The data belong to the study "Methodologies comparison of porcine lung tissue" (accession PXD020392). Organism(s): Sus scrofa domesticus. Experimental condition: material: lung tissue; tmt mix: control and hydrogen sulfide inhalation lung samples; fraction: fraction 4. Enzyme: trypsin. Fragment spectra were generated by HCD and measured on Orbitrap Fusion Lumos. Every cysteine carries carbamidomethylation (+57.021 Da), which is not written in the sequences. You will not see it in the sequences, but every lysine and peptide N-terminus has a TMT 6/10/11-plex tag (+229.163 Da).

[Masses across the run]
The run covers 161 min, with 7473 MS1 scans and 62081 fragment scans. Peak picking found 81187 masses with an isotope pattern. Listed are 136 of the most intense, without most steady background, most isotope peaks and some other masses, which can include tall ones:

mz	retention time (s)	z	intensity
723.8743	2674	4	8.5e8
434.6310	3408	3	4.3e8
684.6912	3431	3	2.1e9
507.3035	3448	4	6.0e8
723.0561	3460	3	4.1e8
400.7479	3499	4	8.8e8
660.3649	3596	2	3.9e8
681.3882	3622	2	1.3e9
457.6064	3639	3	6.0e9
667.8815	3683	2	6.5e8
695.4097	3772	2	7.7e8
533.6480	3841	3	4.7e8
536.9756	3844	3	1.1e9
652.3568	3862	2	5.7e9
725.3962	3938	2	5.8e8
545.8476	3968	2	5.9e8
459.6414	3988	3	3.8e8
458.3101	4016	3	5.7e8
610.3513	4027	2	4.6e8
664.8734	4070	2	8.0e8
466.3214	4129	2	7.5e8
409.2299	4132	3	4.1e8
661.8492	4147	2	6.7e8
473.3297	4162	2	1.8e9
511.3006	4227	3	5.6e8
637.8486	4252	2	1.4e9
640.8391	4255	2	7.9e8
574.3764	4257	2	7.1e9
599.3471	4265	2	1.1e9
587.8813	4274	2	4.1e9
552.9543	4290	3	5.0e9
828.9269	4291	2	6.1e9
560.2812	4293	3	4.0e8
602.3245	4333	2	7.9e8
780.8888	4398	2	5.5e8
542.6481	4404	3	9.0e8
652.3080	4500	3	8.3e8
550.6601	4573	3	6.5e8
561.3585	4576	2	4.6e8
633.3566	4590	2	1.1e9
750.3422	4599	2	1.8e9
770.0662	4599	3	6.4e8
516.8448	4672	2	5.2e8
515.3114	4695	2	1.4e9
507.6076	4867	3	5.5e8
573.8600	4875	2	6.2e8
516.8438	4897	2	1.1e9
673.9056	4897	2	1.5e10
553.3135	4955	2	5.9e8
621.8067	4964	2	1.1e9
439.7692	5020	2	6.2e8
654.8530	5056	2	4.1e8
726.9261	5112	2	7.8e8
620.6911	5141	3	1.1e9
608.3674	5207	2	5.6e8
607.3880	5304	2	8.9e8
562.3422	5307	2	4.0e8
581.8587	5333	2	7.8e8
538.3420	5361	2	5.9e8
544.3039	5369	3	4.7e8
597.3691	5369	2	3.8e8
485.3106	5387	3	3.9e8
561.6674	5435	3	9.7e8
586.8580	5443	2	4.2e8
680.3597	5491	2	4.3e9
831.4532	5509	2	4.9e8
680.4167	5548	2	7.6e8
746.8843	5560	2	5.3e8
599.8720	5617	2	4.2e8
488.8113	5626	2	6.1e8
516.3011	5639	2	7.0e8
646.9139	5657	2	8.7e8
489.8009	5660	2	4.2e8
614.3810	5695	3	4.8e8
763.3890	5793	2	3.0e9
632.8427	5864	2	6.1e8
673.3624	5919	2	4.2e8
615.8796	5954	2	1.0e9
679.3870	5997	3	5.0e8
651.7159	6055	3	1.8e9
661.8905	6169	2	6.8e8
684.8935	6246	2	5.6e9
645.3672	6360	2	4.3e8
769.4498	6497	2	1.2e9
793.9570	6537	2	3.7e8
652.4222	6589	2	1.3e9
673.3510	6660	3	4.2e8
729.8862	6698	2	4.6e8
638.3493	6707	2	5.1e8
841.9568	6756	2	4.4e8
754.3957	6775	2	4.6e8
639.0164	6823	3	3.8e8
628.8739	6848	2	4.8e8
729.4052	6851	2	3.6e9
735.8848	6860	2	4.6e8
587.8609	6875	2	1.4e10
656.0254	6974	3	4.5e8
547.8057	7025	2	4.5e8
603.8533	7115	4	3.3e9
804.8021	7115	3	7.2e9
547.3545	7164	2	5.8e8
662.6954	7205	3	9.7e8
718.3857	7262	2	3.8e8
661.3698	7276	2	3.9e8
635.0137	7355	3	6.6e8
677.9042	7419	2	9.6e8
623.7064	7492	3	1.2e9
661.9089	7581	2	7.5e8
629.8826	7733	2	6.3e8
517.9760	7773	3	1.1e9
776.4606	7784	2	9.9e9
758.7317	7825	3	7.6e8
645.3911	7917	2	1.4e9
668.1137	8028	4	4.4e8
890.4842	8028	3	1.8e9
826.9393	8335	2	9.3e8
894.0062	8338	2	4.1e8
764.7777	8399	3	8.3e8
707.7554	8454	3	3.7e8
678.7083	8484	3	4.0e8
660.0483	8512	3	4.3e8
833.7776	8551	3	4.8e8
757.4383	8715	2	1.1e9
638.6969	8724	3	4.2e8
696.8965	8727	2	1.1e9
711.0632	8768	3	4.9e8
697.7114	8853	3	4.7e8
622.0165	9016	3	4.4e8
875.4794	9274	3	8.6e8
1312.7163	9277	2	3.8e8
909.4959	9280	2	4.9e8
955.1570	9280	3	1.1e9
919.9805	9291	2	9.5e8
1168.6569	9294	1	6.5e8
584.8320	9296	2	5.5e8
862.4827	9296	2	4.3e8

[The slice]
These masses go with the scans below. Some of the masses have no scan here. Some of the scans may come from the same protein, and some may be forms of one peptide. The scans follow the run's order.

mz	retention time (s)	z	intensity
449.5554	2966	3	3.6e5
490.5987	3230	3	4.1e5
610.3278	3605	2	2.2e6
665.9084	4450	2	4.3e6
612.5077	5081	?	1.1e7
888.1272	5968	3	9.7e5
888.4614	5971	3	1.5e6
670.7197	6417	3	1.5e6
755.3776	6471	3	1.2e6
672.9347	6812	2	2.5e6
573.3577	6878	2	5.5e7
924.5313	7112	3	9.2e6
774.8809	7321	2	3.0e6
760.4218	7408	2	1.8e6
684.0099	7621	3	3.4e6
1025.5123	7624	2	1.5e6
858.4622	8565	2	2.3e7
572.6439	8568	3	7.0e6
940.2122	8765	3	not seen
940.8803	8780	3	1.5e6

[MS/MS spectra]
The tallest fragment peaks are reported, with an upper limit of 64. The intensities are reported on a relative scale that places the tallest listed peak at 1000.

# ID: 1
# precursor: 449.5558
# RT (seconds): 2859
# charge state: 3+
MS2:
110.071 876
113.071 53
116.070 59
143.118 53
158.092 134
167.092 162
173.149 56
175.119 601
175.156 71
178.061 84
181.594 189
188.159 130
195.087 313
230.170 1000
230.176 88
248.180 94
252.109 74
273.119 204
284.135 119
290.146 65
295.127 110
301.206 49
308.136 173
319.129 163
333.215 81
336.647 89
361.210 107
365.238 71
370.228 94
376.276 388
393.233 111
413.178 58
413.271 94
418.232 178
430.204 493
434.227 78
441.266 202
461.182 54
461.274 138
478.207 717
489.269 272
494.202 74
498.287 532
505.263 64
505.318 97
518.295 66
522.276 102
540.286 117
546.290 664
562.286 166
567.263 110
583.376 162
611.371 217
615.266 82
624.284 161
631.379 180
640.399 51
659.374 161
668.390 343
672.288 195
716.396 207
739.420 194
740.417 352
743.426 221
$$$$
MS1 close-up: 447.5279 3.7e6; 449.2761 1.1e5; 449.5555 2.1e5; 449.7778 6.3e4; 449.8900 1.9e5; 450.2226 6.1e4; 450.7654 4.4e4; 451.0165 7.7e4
Candidates:
1. M(+15.99)GAGLGHGMDR (secure)
Protein: Heterogeneous nuclear ribonucleoprotein M (HNRNPM, F1SA50)
Fragment annotation:
175.119 → y1
290.146 → y2
478.207 → y4
615.266 → y5
308.136 → y5^2+
672.288 → y6
336.647 → y6^2+
434.227 → b2
505.263 → b3
562.286 → b4
158.092 → y1-NH3
273.119 → y2-NH3
461.182 → y4-NH3
370.228 → b2-CH4SO
441.266 → b3-CH4SO
498.287 → b4-CH4SO
611.371 → b5-CH4SO
668.390 → b6-CH4SO
252.109 → GHG internal
110.071 → imm H
230.170 → tag ion

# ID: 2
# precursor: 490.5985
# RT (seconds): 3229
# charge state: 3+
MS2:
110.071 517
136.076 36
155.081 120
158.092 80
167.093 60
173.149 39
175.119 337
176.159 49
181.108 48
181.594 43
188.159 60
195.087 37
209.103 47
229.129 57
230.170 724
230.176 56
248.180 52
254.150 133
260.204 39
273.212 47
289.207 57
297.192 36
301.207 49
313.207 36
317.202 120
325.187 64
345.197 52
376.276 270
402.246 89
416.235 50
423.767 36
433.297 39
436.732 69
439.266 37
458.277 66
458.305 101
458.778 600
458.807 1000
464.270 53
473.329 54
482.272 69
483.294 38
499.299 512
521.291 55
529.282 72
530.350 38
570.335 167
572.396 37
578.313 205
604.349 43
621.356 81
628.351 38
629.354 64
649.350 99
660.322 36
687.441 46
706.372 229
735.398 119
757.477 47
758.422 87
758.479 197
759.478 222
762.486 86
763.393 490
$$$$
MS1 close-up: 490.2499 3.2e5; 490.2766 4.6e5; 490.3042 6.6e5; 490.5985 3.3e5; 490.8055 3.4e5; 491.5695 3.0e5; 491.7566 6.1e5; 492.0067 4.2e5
Candidates:
1. SFGGAGGHAPGVAR (secure)
Protein: Heterogeneous nuclear ribonucleoprotein M (HNRNPM, F1SA50)
Fragment annotation:
175.119 → y1
402.246 → y4
499.299 → y5
570.335 → y6
317.202 → b1
464.270 → b2
521.291 → b3
578.313 → b4
649.350 → b5
706.372 → b6
763.393 → b7
158.092 → y1-NH3
229.129 → y2-NH3
482.272 → y5-NH3
289.207 → a1
621.356 → a5
735.398 → precursor^2+
254.150 → PGV internal
325.187 → APGV internal
110.071 → imm H
230.170 → tag ion

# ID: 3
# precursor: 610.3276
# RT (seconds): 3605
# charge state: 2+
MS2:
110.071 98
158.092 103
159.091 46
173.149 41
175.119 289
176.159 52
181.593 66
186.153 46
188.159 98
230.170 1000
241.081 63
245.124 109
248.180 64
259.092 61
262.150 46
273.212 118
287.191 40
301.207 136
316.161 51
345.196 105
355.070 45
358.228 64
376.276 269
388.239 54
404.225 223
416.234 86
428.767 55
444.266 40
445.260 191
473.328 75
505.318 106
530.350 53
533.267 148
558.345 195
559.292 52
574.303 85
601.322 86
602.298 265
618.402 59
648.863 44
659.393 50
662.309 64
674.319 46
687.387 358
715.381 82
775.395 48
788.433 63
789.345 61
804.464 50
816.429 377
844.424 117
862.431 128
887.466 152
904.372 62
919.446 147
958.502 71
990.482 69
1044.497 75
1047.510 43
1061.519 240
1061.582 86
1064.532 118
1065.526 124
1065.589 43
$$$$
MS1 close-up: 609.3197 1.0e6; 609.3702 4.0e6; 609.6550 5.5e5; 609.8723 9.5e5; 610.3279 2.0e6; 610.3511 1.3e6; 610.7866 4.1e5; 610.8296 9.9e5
Candidates:
1. AGSIEEAASR (secure)
Protein: A-kinase anchor protein 13 (AKAP13, A0A4X1UH08)
Fragment annotation:
175.119 → y1
262.150 → y2
404.225 → y4
533.267 → y5
662.309 → y6
775.395 → y7
862.431 → y8
919.446 → y9
301.207 → b1
358.228 → b2
445.260 → b3
558.345 → b4
687.387 → b5
816.429 → b6
887.466 → b7
958.502 → b8
158.092 → y1-NH3
245.124 → y2-NH3
316.161 → y3-NH3
273.212 → a1
530.350 → a4
659.393 → a5
788.433 → a6
601.322 → precursor-H2O^2+
241.081 → EE-H2O internal
259.092 → EE internal
230.170 → tag ion
Another precursor seems to contribute: GEGEIEK/2 at m/z 610.35, with y1 376.276, b2 416.234, y2 505.318, b4 602.298, y3 618.402, b5 715.381, y5 804.464, b6 844.424

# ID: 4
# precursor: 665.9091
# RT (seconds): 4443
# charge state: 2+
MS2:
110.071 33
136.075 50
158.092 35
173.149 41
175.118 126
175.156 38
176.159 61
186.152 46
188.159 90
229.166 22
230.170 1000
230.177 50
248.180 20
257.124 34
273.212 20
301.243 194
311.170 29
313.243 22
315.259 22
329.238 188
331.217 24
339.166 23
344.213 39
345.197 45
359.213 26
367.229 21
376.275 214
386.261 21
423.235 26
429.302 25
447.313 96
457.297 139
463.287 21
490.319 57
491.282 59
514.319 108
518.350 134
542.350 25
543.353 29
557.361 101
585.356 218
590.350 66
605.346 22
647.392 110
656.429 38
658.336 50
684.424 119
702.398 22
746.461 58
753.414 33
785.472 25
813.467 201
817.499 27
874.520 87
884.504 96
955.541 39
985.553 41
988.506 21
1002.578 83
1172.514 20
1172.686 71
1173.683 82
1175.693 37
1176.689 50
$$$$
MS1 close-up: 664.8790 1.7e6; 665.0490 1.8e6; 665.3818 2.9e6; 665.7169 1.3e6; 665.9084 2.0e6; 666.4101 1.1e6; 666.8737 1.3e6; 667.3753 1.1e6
Candidates:
1. VQGAVEAAK (secure)
Protein: Carboxypeptidase Q (A0A8D0T5L1)
Fragment annotation:
376.275 → y1
447.313 → y2
518.350 → y3
647.392 → y4
746.461 → y5
817.499 → y6
874.520 → y7
1002.578 → y8
329.238 → b1
457.297 → b2
514.319 → b3
585.356 → b4
684.424 → b5
813.467 → b6
884.504 → b7
955.541 → b8
985.553 → y8-NH3
301.243 → a1
429.302 → a2
557.361 → a4
656.429 → a5
785.472 → a6
257.124 → QGA internal
230.170 → tag ion

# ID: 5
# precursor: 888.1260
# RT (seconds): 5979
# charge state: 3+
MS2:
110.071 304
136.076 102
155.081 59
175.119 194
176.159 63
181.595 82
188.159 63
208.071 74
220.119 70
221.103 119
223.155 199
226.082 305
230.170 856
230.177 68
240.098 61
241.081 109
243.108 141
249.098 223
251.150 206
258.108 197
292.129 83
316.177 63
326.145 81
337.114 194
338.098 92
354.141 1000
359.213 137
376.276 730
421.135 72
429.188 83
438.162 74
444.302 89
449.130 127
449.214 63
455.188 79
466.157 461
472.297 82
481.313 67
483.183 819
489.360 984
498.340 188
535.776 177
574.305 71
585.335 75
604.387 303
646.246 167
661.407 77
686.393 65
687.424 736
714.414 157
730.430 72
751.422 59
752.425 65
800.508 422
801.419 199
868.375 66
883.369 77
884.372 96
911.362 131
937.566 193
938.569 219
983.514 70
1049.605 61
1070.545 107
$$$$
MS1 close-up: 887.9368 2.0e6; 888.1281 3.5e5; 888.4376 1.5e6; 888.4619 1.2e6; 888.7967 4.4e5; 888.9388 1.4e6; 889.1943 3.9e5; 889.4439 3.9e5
Candidates:
1. TQDRPGADAPSPGLSPGDSEPLIR (probable)
Protein: Sperm antigen with calponin homology and coiled-coil domains 1 (SPECC1, A0A8D1UD33)
Fragment annotation:
175.119 → y1
498.340 → y4
714.414 → y6
983.514 → y9
574.305 → b3
1070.545 → b8
535.776 → b8^2+
481.313 → y4-NH3
230.170 → tag ion

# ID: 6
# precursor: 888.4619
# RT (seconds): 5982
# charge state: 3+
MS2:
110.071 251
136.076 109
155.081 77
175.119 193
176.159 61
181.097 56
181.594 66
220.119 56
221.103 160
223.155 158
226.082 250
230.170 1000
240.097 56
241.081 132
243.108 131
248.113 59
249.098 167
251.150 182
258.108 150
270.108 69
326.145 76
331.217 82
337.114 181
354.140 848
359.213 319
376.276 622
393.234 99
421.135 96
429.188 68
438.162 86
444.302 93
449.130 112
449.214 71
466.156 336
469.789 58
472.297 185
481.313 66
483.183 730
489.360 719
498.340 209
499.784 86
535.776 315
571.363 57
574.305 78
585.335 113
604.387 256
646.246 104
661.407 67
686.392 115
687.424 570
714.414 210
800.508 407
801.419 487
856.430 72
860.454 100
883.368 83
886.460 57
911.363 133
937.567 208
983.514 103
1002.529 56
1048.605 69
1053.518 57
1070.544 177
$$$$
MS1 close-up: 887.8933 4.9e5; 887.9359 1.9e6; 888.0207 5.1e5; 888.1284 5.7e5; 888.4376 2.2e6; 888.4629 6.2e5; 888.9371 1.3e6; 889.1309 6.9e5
Candidates:
1. TQDRPGADAPSPGLSPGDSEPLIR at M+1 (probable)
Protein: Sperm antigen with calponin homology and coiled-coil domains 1 (SPECC1, A0A8D1UD33)
Fragment annotation:
175.119 → y1
498.340 → y4
714.414 → y6
886.460 → y8
983.514 → y9
331.217 → b1
574.305 → b3
1070.544 → b8
535.776 → b8^2+
481.313 → y4-NH3
1053.518 → b8-NH3
230.170 → tag ion

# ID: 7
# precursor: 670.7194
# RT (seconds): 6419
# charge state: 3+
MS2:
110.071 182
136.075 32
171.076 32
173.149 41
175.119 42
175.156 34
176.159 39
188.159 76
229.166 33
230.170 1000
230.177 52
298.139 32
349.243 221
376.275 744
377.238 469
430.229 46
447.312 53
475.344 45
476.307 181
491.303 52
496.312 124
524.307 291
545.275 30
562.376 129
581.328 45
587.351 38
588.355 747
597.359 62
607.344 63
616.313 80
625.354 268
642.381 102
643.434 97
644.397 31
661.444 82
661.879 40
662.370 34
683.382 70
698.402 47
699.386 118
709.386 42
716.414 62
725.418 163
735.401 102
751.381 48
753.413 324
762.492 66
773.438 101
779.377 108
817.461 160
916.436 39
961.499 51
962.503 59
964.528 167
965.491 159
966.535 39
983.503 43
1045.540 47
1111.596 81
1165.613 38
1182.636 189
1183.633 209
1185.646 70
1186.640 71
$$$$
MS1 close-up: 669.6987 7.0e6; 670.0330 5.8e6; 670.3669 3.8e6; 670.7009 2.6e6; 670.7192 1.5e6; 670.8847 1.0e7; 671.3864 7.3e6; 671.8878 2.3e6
Candidates:
1. GEEAYHIPLQPVAK (favoured)
Protein: A-kinase anchor protein 13 (AKAP13, A0A4X1UH08), if the peptide is right
Fragment annotation:
376.275 → y1
447.312 → y2
643.434 → y4
545.275 → b3
616.313 → b4
779.377 → b5
916.436 → b6
751.381 → a5
110.071 → imm H
136.075 → imm Y
230.170 → tag ion
Another precursor seems to contribute: FFTQPDK/2 at m/z 670.88, with y2 491.303, b2 524.307, y3 588.355, b3 625.354, y4 716.414, b4 753.413, y5 817.461, y6 964.528, b6 965.491

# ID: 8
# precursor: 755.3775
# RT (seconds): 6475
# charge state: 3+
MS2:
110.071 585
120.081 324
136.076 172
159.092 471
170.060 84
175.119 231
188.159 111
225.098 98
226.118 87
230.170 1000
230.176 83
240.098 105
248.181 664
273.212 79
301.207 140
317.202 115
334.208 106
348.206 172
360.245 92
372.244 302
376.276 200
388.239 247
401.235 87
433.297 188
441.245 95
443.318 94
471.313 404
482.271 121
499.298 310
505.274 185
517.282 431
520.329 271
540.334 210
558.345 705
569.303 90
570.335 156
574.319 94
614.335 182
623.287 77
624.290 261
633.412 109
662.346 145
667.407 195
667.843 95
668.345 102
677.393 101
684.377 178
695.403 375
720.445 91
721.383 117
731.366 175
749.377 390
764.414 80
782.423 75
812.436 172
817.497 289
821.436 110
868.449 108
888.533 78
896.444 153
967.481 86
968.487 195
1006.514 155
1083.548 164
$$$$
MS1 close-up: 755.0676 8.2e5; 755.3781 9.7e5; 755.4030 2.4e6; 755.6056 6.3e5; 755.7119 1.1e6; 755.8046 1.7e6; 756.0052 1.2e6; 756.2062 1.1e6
Compared with scan 2, this peptide measures about 794.34 Da heavier. The peaks in common include scan 2's y1, y5 and y6.
Candidates:
1. GNFGGSFAGSFGGAGGHAPGVAR (secure)
Protein: Heterogeneous nuclear ribonucleoprotein M (HNRNPM, F1SA50)
Fragment annotation:
175.119 → y1
499.298 → y5
570.335 → y6
764.414 → y8
821.436 → y9
1006.514 → y12
401.235 → b2
662.346 → b5
749.377 → b6
896.444 → b7
967.481 → b8
482.271 → y5-NH3
731.366 → b6-H2O
721.383 → a6
868.449 → a7
226.118 → APG internal
110.071 → imm H
120.081 → imm F
230.170 → tag ion

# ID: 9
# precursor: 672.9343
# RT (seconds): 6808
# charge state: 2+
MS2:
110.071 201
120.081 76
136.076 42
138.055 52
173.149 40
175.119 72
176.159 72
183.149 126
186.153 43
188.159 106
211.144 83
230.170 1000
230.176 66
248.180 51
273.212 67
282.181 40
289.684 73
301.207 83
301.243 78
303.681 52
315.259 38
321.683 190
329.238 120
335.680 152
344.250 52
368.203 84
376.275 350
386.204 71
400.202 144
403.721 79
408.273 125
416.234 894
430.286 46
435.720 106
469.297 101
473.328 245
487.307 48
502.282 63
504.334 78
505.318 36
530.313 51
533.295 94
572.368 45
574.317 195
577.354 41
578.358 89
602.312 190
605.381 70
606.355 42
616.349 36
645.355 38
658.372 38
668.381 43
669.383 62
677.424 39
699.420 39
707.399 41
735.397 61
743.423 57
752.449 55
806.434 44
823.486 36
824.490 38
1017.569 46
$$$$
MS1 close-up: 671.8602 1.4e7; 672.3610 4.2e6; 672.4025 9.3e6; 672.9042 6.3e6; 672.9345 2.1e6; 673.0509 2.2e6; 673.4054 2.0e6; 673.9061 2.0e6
Candidates:
1. TGNLGALIK (favoured)
Protein: Dymeclin (DYM, A0A8D1JS42), if the peptide is right
Fragment annotation:
376.275 → y1
502.282 → b3
743.423 → b6
230.170 → tag ion

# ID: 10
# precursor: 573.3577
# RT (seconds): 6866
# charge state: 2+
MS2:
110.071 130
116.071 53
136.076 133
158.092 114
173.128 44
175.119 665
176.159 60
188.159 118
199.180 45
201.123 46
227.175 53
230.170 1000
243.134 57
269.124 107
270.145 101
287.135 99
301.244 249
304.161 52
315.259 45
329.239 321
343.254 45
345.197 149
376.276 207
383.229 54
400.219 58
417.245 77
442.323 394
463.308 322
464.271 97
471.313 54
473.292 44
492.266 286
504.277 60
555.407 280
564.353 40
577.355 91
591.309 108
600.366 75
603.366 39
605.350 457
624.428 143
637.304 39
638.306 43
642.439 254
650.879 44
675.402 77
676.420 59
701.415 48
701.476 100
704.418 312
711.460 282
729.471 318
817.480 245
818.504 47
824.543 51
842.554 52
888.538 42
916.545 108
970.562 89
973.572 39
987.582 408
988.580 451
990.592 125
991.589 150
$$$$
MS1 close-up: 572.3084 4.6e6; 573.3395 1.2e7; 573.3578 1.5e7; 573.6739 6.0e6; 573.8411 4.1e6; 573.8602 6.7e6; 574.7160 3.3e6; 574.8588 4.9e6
Candidates:
1. VLLSSLER (secure)
Protein: C-1-tetrahydrofolate synthase, cytoplasmic (MTHFD1, A0A8D0SJK3)
Fragment annotation:
175.119 → y1
304.161 → y2
417.245 → y3
504.277 → y4
591.309 → y5
817.480 → y7
329.239 → b1
442.323 → b2
555.407 → b3
642.439 → b4
729.471 → b5
842.554 → b6
158.092 → y1-NH3
287.135 → y2-NH3
400.219 → y3-NH3
624.428 → b4-H2O
711.460 → b5-H2O
824.543 → b6-H2O
301.244 → a1
701.476 → a5
564.353 → precursor-H2O^2+
230.170 → tag ion

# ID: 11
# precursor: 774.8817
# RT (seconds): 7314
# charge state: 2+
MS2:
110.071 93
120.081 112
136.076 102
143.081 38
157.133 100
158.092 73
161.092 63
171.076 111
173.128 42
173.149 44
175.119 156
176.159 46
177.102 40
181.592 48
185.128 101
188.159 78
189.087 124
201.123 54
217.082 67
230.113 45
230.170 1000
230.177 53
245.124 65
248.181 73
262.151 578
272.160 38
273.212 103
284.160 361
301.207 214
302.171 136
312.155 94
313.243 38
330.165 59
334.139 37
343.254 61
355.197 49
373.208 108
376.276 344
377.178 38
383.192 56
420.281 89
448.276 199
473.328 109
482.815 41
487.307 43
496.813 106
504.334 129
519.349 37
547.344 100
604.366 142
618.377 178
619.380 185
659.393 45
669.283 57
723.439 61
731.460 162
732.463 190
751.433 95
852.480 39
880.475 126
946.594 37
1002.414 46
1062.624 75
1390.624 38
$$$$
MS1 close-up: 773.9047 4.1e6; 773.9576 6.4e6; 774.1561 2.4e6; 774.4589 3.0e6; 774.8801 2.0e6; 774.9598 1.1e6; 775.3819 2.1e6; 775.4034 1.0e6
Candidates:
1. AFVGFEYEDSR (secure)
Protein: Nonsense-mediated mRNA decay factor SMG8 (SMG8, I3LLC0)
Fragment annotation:
175.119 → y1
262.151 → y2
377.178 → y3
669.283 → y5
1002.414 → y8
301.207 → b1
448.276 → b2
547.344 → b3
604.366 → b4
751.433 → b5
880.475 → b6
158.092 → y1-NH3
245.124 → y2-NH3
273.212 → a1
420.281 → a2
519.349 → a3
723.439 → a5
852.480 → a6
334.139 → GFE internal
120.081 → imm F
136.076 → imm Y
230.170 → tag ion

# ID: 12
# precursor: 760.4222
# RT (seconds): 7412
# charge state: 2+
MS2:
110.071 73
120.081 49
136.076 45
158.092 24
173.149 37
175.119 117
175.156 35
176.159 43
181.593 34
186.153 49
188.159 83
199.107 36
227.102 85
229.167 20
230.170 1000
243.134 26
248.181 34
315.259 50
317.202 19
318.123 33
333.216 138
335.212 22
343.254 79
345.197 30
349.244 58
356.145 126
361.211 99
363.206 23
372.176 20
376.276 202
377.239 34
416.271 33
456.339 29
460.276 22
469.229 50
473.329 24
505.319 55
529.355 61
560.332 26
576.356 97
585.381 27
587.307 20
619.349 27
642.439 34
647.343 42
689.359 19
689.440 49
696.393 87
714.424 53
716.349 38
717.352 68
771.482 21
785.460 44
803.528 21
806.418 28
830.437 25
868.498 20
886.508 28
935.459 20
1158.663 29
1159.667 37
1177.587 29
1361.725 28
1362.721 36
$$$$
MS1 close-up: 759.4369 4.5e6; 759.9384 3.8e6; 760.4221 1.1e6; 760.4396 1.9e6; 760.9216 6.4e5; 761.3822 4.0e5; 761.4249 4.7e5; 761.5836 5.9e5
Candidates:
1. LLEEATISVCR (probable)
Protein: Dymeclin (DYM, A0A8D1JS42)
Fragment annotation:
175.119 → y1
806.418 → y7
935.459 → y8
1177.587 → y10
343.254 → b1
456.339 → b2
585.381 → b3
714.424 → b4
785.460 → b5
886.508 → b6
158.092 → y1-NH3
318.123 → y2-NH3
868.498 → b6-H2O
315.259 → a1
230.170 → tag ion
Another precursor seems to contribute: MPEEILAEK/2 at m/z 759.44, with y1 376.276, y2 505.319, y3 576.356, b3 587.307, y4 689.440, b4 716.349

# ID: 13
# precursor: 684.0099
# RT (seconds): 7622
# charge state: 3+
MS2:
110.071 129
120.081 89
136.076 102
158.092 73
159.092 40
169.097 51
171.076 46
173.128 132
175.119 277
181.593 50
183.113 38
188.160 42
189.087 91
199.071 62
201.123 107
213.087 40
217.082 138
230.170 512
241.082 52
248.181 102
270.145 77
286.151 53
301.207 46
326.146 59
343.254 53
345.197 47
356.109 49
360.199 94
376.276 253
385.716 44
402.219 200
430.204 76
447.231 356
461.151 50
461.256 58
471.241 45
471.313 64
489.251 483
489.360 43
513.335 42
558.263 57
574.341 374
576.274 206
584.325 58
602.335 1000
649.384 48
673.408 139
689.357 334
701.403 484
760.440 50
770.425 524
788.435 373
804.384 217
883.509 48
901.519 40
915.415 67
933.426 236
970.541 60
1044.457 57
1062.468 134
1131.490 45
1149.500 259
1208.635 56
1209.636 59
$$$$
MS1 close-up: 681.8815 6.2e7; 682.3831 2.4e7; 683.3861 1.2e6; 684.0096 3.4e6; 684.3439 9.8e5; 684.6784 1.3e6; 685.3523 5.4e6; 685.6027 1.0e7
Candidates:
1. GDSLVSLSEEDLESGQR (secure)
Protein: A-kinase anchor protein 13 (AKAP13, A0A4X1UH08)
Fragment annotation:
175.119 → y1
360.199 → y3
447.231 → y4
576.274 → y5
689.357 → y6
804.384 → y7
933.426 → y8
1062.468 → y9
1149.500 → y10
402.219 → b2
489.251 → b3
602.335 → b4
701.403 → b5
788.435 → b6
901.519 → b7
158.092 → y1-NH3
286.151 → y2-NH3
430.204 → y4-NH3
558.263 → y5-H2O
915.415 → y8-H2O
1044.457 → y9-H2O
1131.490 → y10-H2O
471.241 → b3-H2O
584.325 → b4-H2O
770.425 → b6-H2O
883.509 → b7-H2O
970.541 → b8-H2O
461.256 → a3
574.341 → a4
673.408 → a5
760.440 → a6
173.128 → SL-CO internal
183.113 → SL-H2O internal
189.087 → SE-CO internal
199.071 → SE-H2O internal
201.123 → SL internal
217.082 → SE internal
461.151 → SEED internal
230.170 → tag ion

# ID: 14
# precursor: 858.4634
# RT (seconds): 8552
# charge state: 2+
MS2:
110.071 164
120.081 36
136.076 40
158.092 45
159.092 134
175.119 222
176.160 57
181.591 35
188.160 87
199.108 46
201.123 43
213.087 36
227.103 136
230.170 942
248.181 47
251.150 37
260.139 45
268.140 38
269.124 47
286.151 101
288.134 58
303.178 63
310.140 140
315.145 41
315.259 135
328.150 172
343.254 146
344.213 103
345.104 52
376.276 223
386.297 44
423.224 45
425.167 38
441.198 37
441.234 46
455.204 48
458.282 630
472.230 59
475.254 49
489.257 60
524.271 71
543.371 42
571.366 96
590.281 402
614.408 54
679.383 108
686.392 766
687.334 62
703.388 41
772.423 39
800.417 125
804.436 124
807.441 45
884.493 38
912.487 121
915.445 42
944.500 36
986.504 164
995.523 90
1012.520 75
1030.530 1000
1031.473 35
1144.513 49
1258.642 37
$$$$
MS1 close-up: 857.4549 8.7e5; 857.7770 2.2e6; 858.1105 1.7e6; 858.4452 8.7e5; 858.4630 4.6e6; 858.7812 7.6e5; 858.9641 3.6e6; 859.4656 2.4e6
Candidates:
1. LDIDPETITWQR (secure)
Protein: C-1-tetrahydrofolate synthase, cytoplasmic (MTHFD1, A0A8D0SJK3)
Fragment annotation:
175.119 → y1
303.178 → y2
489.257 → y3
703.388 → y5
804.436 → y6
1030.530 → y8
1258.642 → y10
687.334 → y11^2+
343.254 → b1
458.282 → b2
571.366 → b3
686.392 → b4
912.487 → b6
158.092 → y1-NH3
286.151 → y2-NH3
472.230 → y3-NH3
1012.520 → y8-H2O
995.523 → b7-H2O
315.259 → a1
543.371 → a3
884.493 → a6
199.108 → PE-CO internal
213.087 → DP internal
227.103 → PE internal
260.139 → TW-CO internal
288.134 → TW internal
310.140 → PET-H2O internal
315.145 → WQ internal
328.150 → PET internal
441.198 → DIDP internal
441.234 → PETI internal
159.092 → imm W
230.170 → tag ion

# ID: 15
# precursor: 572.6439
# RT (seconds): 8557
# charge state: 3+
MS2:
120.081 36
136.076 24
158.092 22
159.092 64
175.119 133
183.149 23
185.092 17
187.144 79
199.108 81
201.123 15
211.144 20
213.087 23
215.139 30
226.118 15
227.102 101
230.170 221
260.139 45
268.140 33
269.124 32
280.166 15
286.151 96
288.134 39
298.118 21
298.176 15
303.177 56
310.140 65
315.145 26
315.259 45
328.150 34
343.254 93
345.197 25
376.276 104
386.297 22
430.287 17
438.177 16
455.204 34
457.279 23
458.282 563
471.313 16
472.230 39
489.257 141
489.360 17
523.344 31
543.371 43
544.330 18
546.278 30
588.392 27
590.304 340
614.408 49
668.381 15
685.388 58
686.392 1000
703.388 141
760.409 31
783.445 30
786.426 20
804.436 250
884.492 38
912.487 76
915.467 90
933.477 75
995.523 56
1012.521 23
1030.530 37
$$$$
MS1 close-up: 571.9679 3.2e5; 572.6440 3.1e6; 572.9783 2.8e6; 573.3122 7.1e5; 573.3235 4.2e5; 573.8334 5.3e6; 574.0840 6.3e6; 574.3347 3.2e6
Same neutral mass as scan 14, in a different charge state and at about the same time. The peaks in common include scan 14's b4, b6, y1, y2, y3, y5, y6 and y8.
Candidates:
1. LDIDPETITWQR (secure)
Protein: C-1-tetrahydrofolate synthase, cytoplasmic (MTHFD1, A0A8D0SJK3)
Fragment annotation:
175.119 → y1
303.177 → y2
489.257 → y3
590.304 → y4
703.388 → y5
804.436 → y6
933.477 → y7
1030.530 → y8
343.254 → b1
458.282 → b2
686.392 → b4
783.445 → b5
912.487 → b6
158.092 → y1-NH3
286.151 → y2-NH3
472.230 → y3-NH3
786.426 → y6-H2O
915.467 → y7-H2O
1012.521 → y8-H2O
668.381 → b4-H2O
995.523 → b7-H2O
315.259 → a1
430.287 → a2
543.371 → a3
884.492 → a6
185.092 → DP-CO internal
187.144 → TI-CO internal
199.108 → PE-CO internal
213.087 → DP internal
215.139 → TI internal
227.102 → PE internal
260.139 → TW-CO internal
288.134 → TW internal
310.140 → PET-H2O internal
315.145 → WQ internal
328.150 → PET internal
159.092 → imm W
230.170 → tag ion

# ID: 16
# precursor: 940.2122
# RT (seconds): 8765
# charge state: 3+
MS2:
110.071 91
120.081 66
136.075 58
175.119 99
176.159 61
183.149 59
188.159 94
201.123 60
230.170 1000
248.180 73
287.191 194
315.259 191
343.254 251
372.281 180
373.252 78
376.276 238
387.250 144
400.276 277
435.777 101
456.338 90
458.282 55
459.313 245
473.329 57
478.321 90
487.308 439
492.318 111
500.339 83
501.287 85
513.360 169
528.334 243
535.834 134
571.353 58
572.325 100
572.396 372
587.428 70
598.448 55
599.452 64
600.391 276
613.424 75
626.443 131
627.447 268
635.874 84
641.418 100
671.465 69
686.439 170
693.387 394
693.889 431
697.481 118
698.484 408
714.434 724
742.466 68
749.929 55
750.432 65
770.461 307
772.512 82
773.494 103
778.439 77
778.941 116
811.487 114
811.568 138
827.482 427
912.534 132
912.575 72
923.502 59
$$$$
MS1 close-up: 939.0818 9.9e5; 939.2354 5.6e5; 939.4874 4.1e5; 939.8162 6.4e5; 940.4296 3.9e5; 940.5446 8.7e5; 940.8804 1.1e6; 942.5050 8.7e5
Candidates:
1. KGEPISAEDLGVSGALTVLM(+15.99)K (secure)
Protein: C-1-tetrahydrofolate synthase, cytoplasmic (MTHFD1, A0A8D0SJK3)
Fragment annotation:
376.276 → y1
587.428 → b1
773.494 → b3
387.250 → b3^2+
435.777 → b4^2+
492.318 → b5^2+
535.834 → b6^2+
571.353 → b7^2+
635.874 → b8^2+
693.387 → b9^2+
749.929 → b10^2+
778.439 → b11^2+
459.313 → y2-CH4SO
572.396 → y3-CH4SO
671.465 → y4-CH4SO
772.512 → y5-CH4SO
626.443 → b2-H2O
230.170 → tag ion
693.889 → b9^2+ isotope
750.432 → b10^2+ isotope
778.941 → b11^2+ isotope

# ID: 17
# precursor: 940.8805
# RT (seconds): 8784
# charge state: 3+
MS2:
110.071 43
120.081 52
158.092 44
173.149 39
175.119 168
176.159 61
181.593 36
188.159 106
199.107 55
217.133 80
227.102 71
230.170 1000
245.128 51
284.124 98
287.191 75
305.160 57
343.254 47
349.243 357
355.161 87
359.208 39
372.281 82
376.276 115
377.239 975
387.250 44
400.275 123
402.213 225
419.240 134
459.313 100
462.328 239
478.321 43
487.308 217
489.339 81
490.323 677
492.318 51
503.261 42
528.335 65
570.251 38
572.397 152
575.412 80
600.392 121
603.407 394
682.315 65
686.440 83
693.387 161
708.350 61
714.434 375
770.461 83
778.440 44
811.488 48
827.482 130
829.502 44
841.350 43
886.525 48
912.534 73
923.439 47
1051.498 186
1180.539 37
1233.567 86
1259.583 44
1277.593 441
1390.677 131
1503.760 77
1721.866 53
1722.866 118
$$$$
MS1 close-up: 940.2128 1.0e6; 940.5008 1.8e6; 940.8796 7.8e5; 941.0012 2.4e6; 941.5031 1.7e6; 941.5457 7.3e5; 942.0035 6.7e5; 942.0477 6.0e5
Candidates:
1. KGEPISAEDLGVSGALTVLM(+15.99)K at M+2 (outside chance)
2. ITKSSLPKPLNTVTCTSER at M+1 (outside chance)
Protein: C-1-tetrahydrofolate synthase, cytoplasmic (MTHFD1, A0A8D0SJK3), if the peptide is right
Fragment annotation, assuming the first:
376.276 → y1
387.250 → b3^2+
492.318 → b5^2+
693.387 → b9^2+
778.440 → b11^2+
459.313 → y2-CH4SO
572.397 → y3-CH4SO
230.170 → tag ion

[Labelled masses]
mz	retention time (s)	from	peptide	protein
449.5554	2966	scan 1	M(+15.99)GAGLGHGMDR	HNRNPM
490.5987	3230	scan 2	SFGGAGGHAPGVAR	HNRNPM
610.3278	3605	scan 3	AGSIEEAASR	AKAP13
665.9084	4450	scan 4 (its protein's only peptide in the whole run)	VQGAVEAAK	Carboxypeptidase Q (A0A8D0T5L1) (rests on one peptide)
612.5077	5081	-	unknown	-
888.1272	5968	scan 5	TQDRPGADAPSPGLSPGDSEPLIR	SPECC1
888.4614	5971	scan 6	TQDRPGADAPSPGLSPGDSEPLIR at M+1	SPECC1
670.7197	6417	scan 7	GEEAYHIPLQPVAK (uncertain)	AKAP13, if the peptide is right
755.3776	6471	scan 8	GNFGGSFAGSFGGAGGHAPGVAR	HNRNPM
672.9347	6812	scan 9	TGNLGALIK (uncertain)	DYM, if the peptide is right
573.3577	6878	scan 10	VLLSSLER	MTHFD1
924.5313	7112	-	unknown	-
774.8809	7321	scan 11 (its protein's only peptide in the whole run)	AFVGFEYEDSR	SMG8 (rests on one peptide)
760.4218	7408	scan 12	LLEEATISVCR	DYM
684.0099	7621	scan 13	GDSLVSLSEEDLESGQR	AKAP13
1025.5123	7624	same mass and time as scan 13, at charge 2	GDSLVSLSEEDLESGQR	AKAP13
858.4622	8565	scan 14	LDIDPETITWQR	MTHFD1
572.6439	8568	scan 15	LDIDPETITWQR	MTHFD1
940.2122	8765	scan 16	KGEPISAEDLGVSGALTVLM(+15.99)K	MTHFD1
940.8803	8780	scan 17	KGEPISAEDLGVSGALTVLM(+15.99)K at M+2 (only a guess)	MTHFD1, if the peptide is right

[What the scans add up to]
- Scans 1, 2 and 8: 3 peptides of Heterogeneous nuclear ribonucleoprotein M (HNRNPM, F1SA50). These scans cover residues 503-513 and 712-734 of its 814 residues.
- Scans 3 and 13: 2 peptides of A-kinase anchor protein 13 (AKAP13, A0A4X1UH08). These scans cover residues 1214-1223 and 1634-1650 of its 2837 residues. Scan 7 may belong here too.
- Scans 10, 14, 15 and 16: 3 peptides of C-1-tetrahydrofolate synthase, cytoplasmic (MTHFD1, A0A8D0SJK3). These scans cover residues 355-362, 521-532 and 596-616 of its 982 residues. Scan 17 may belong here too.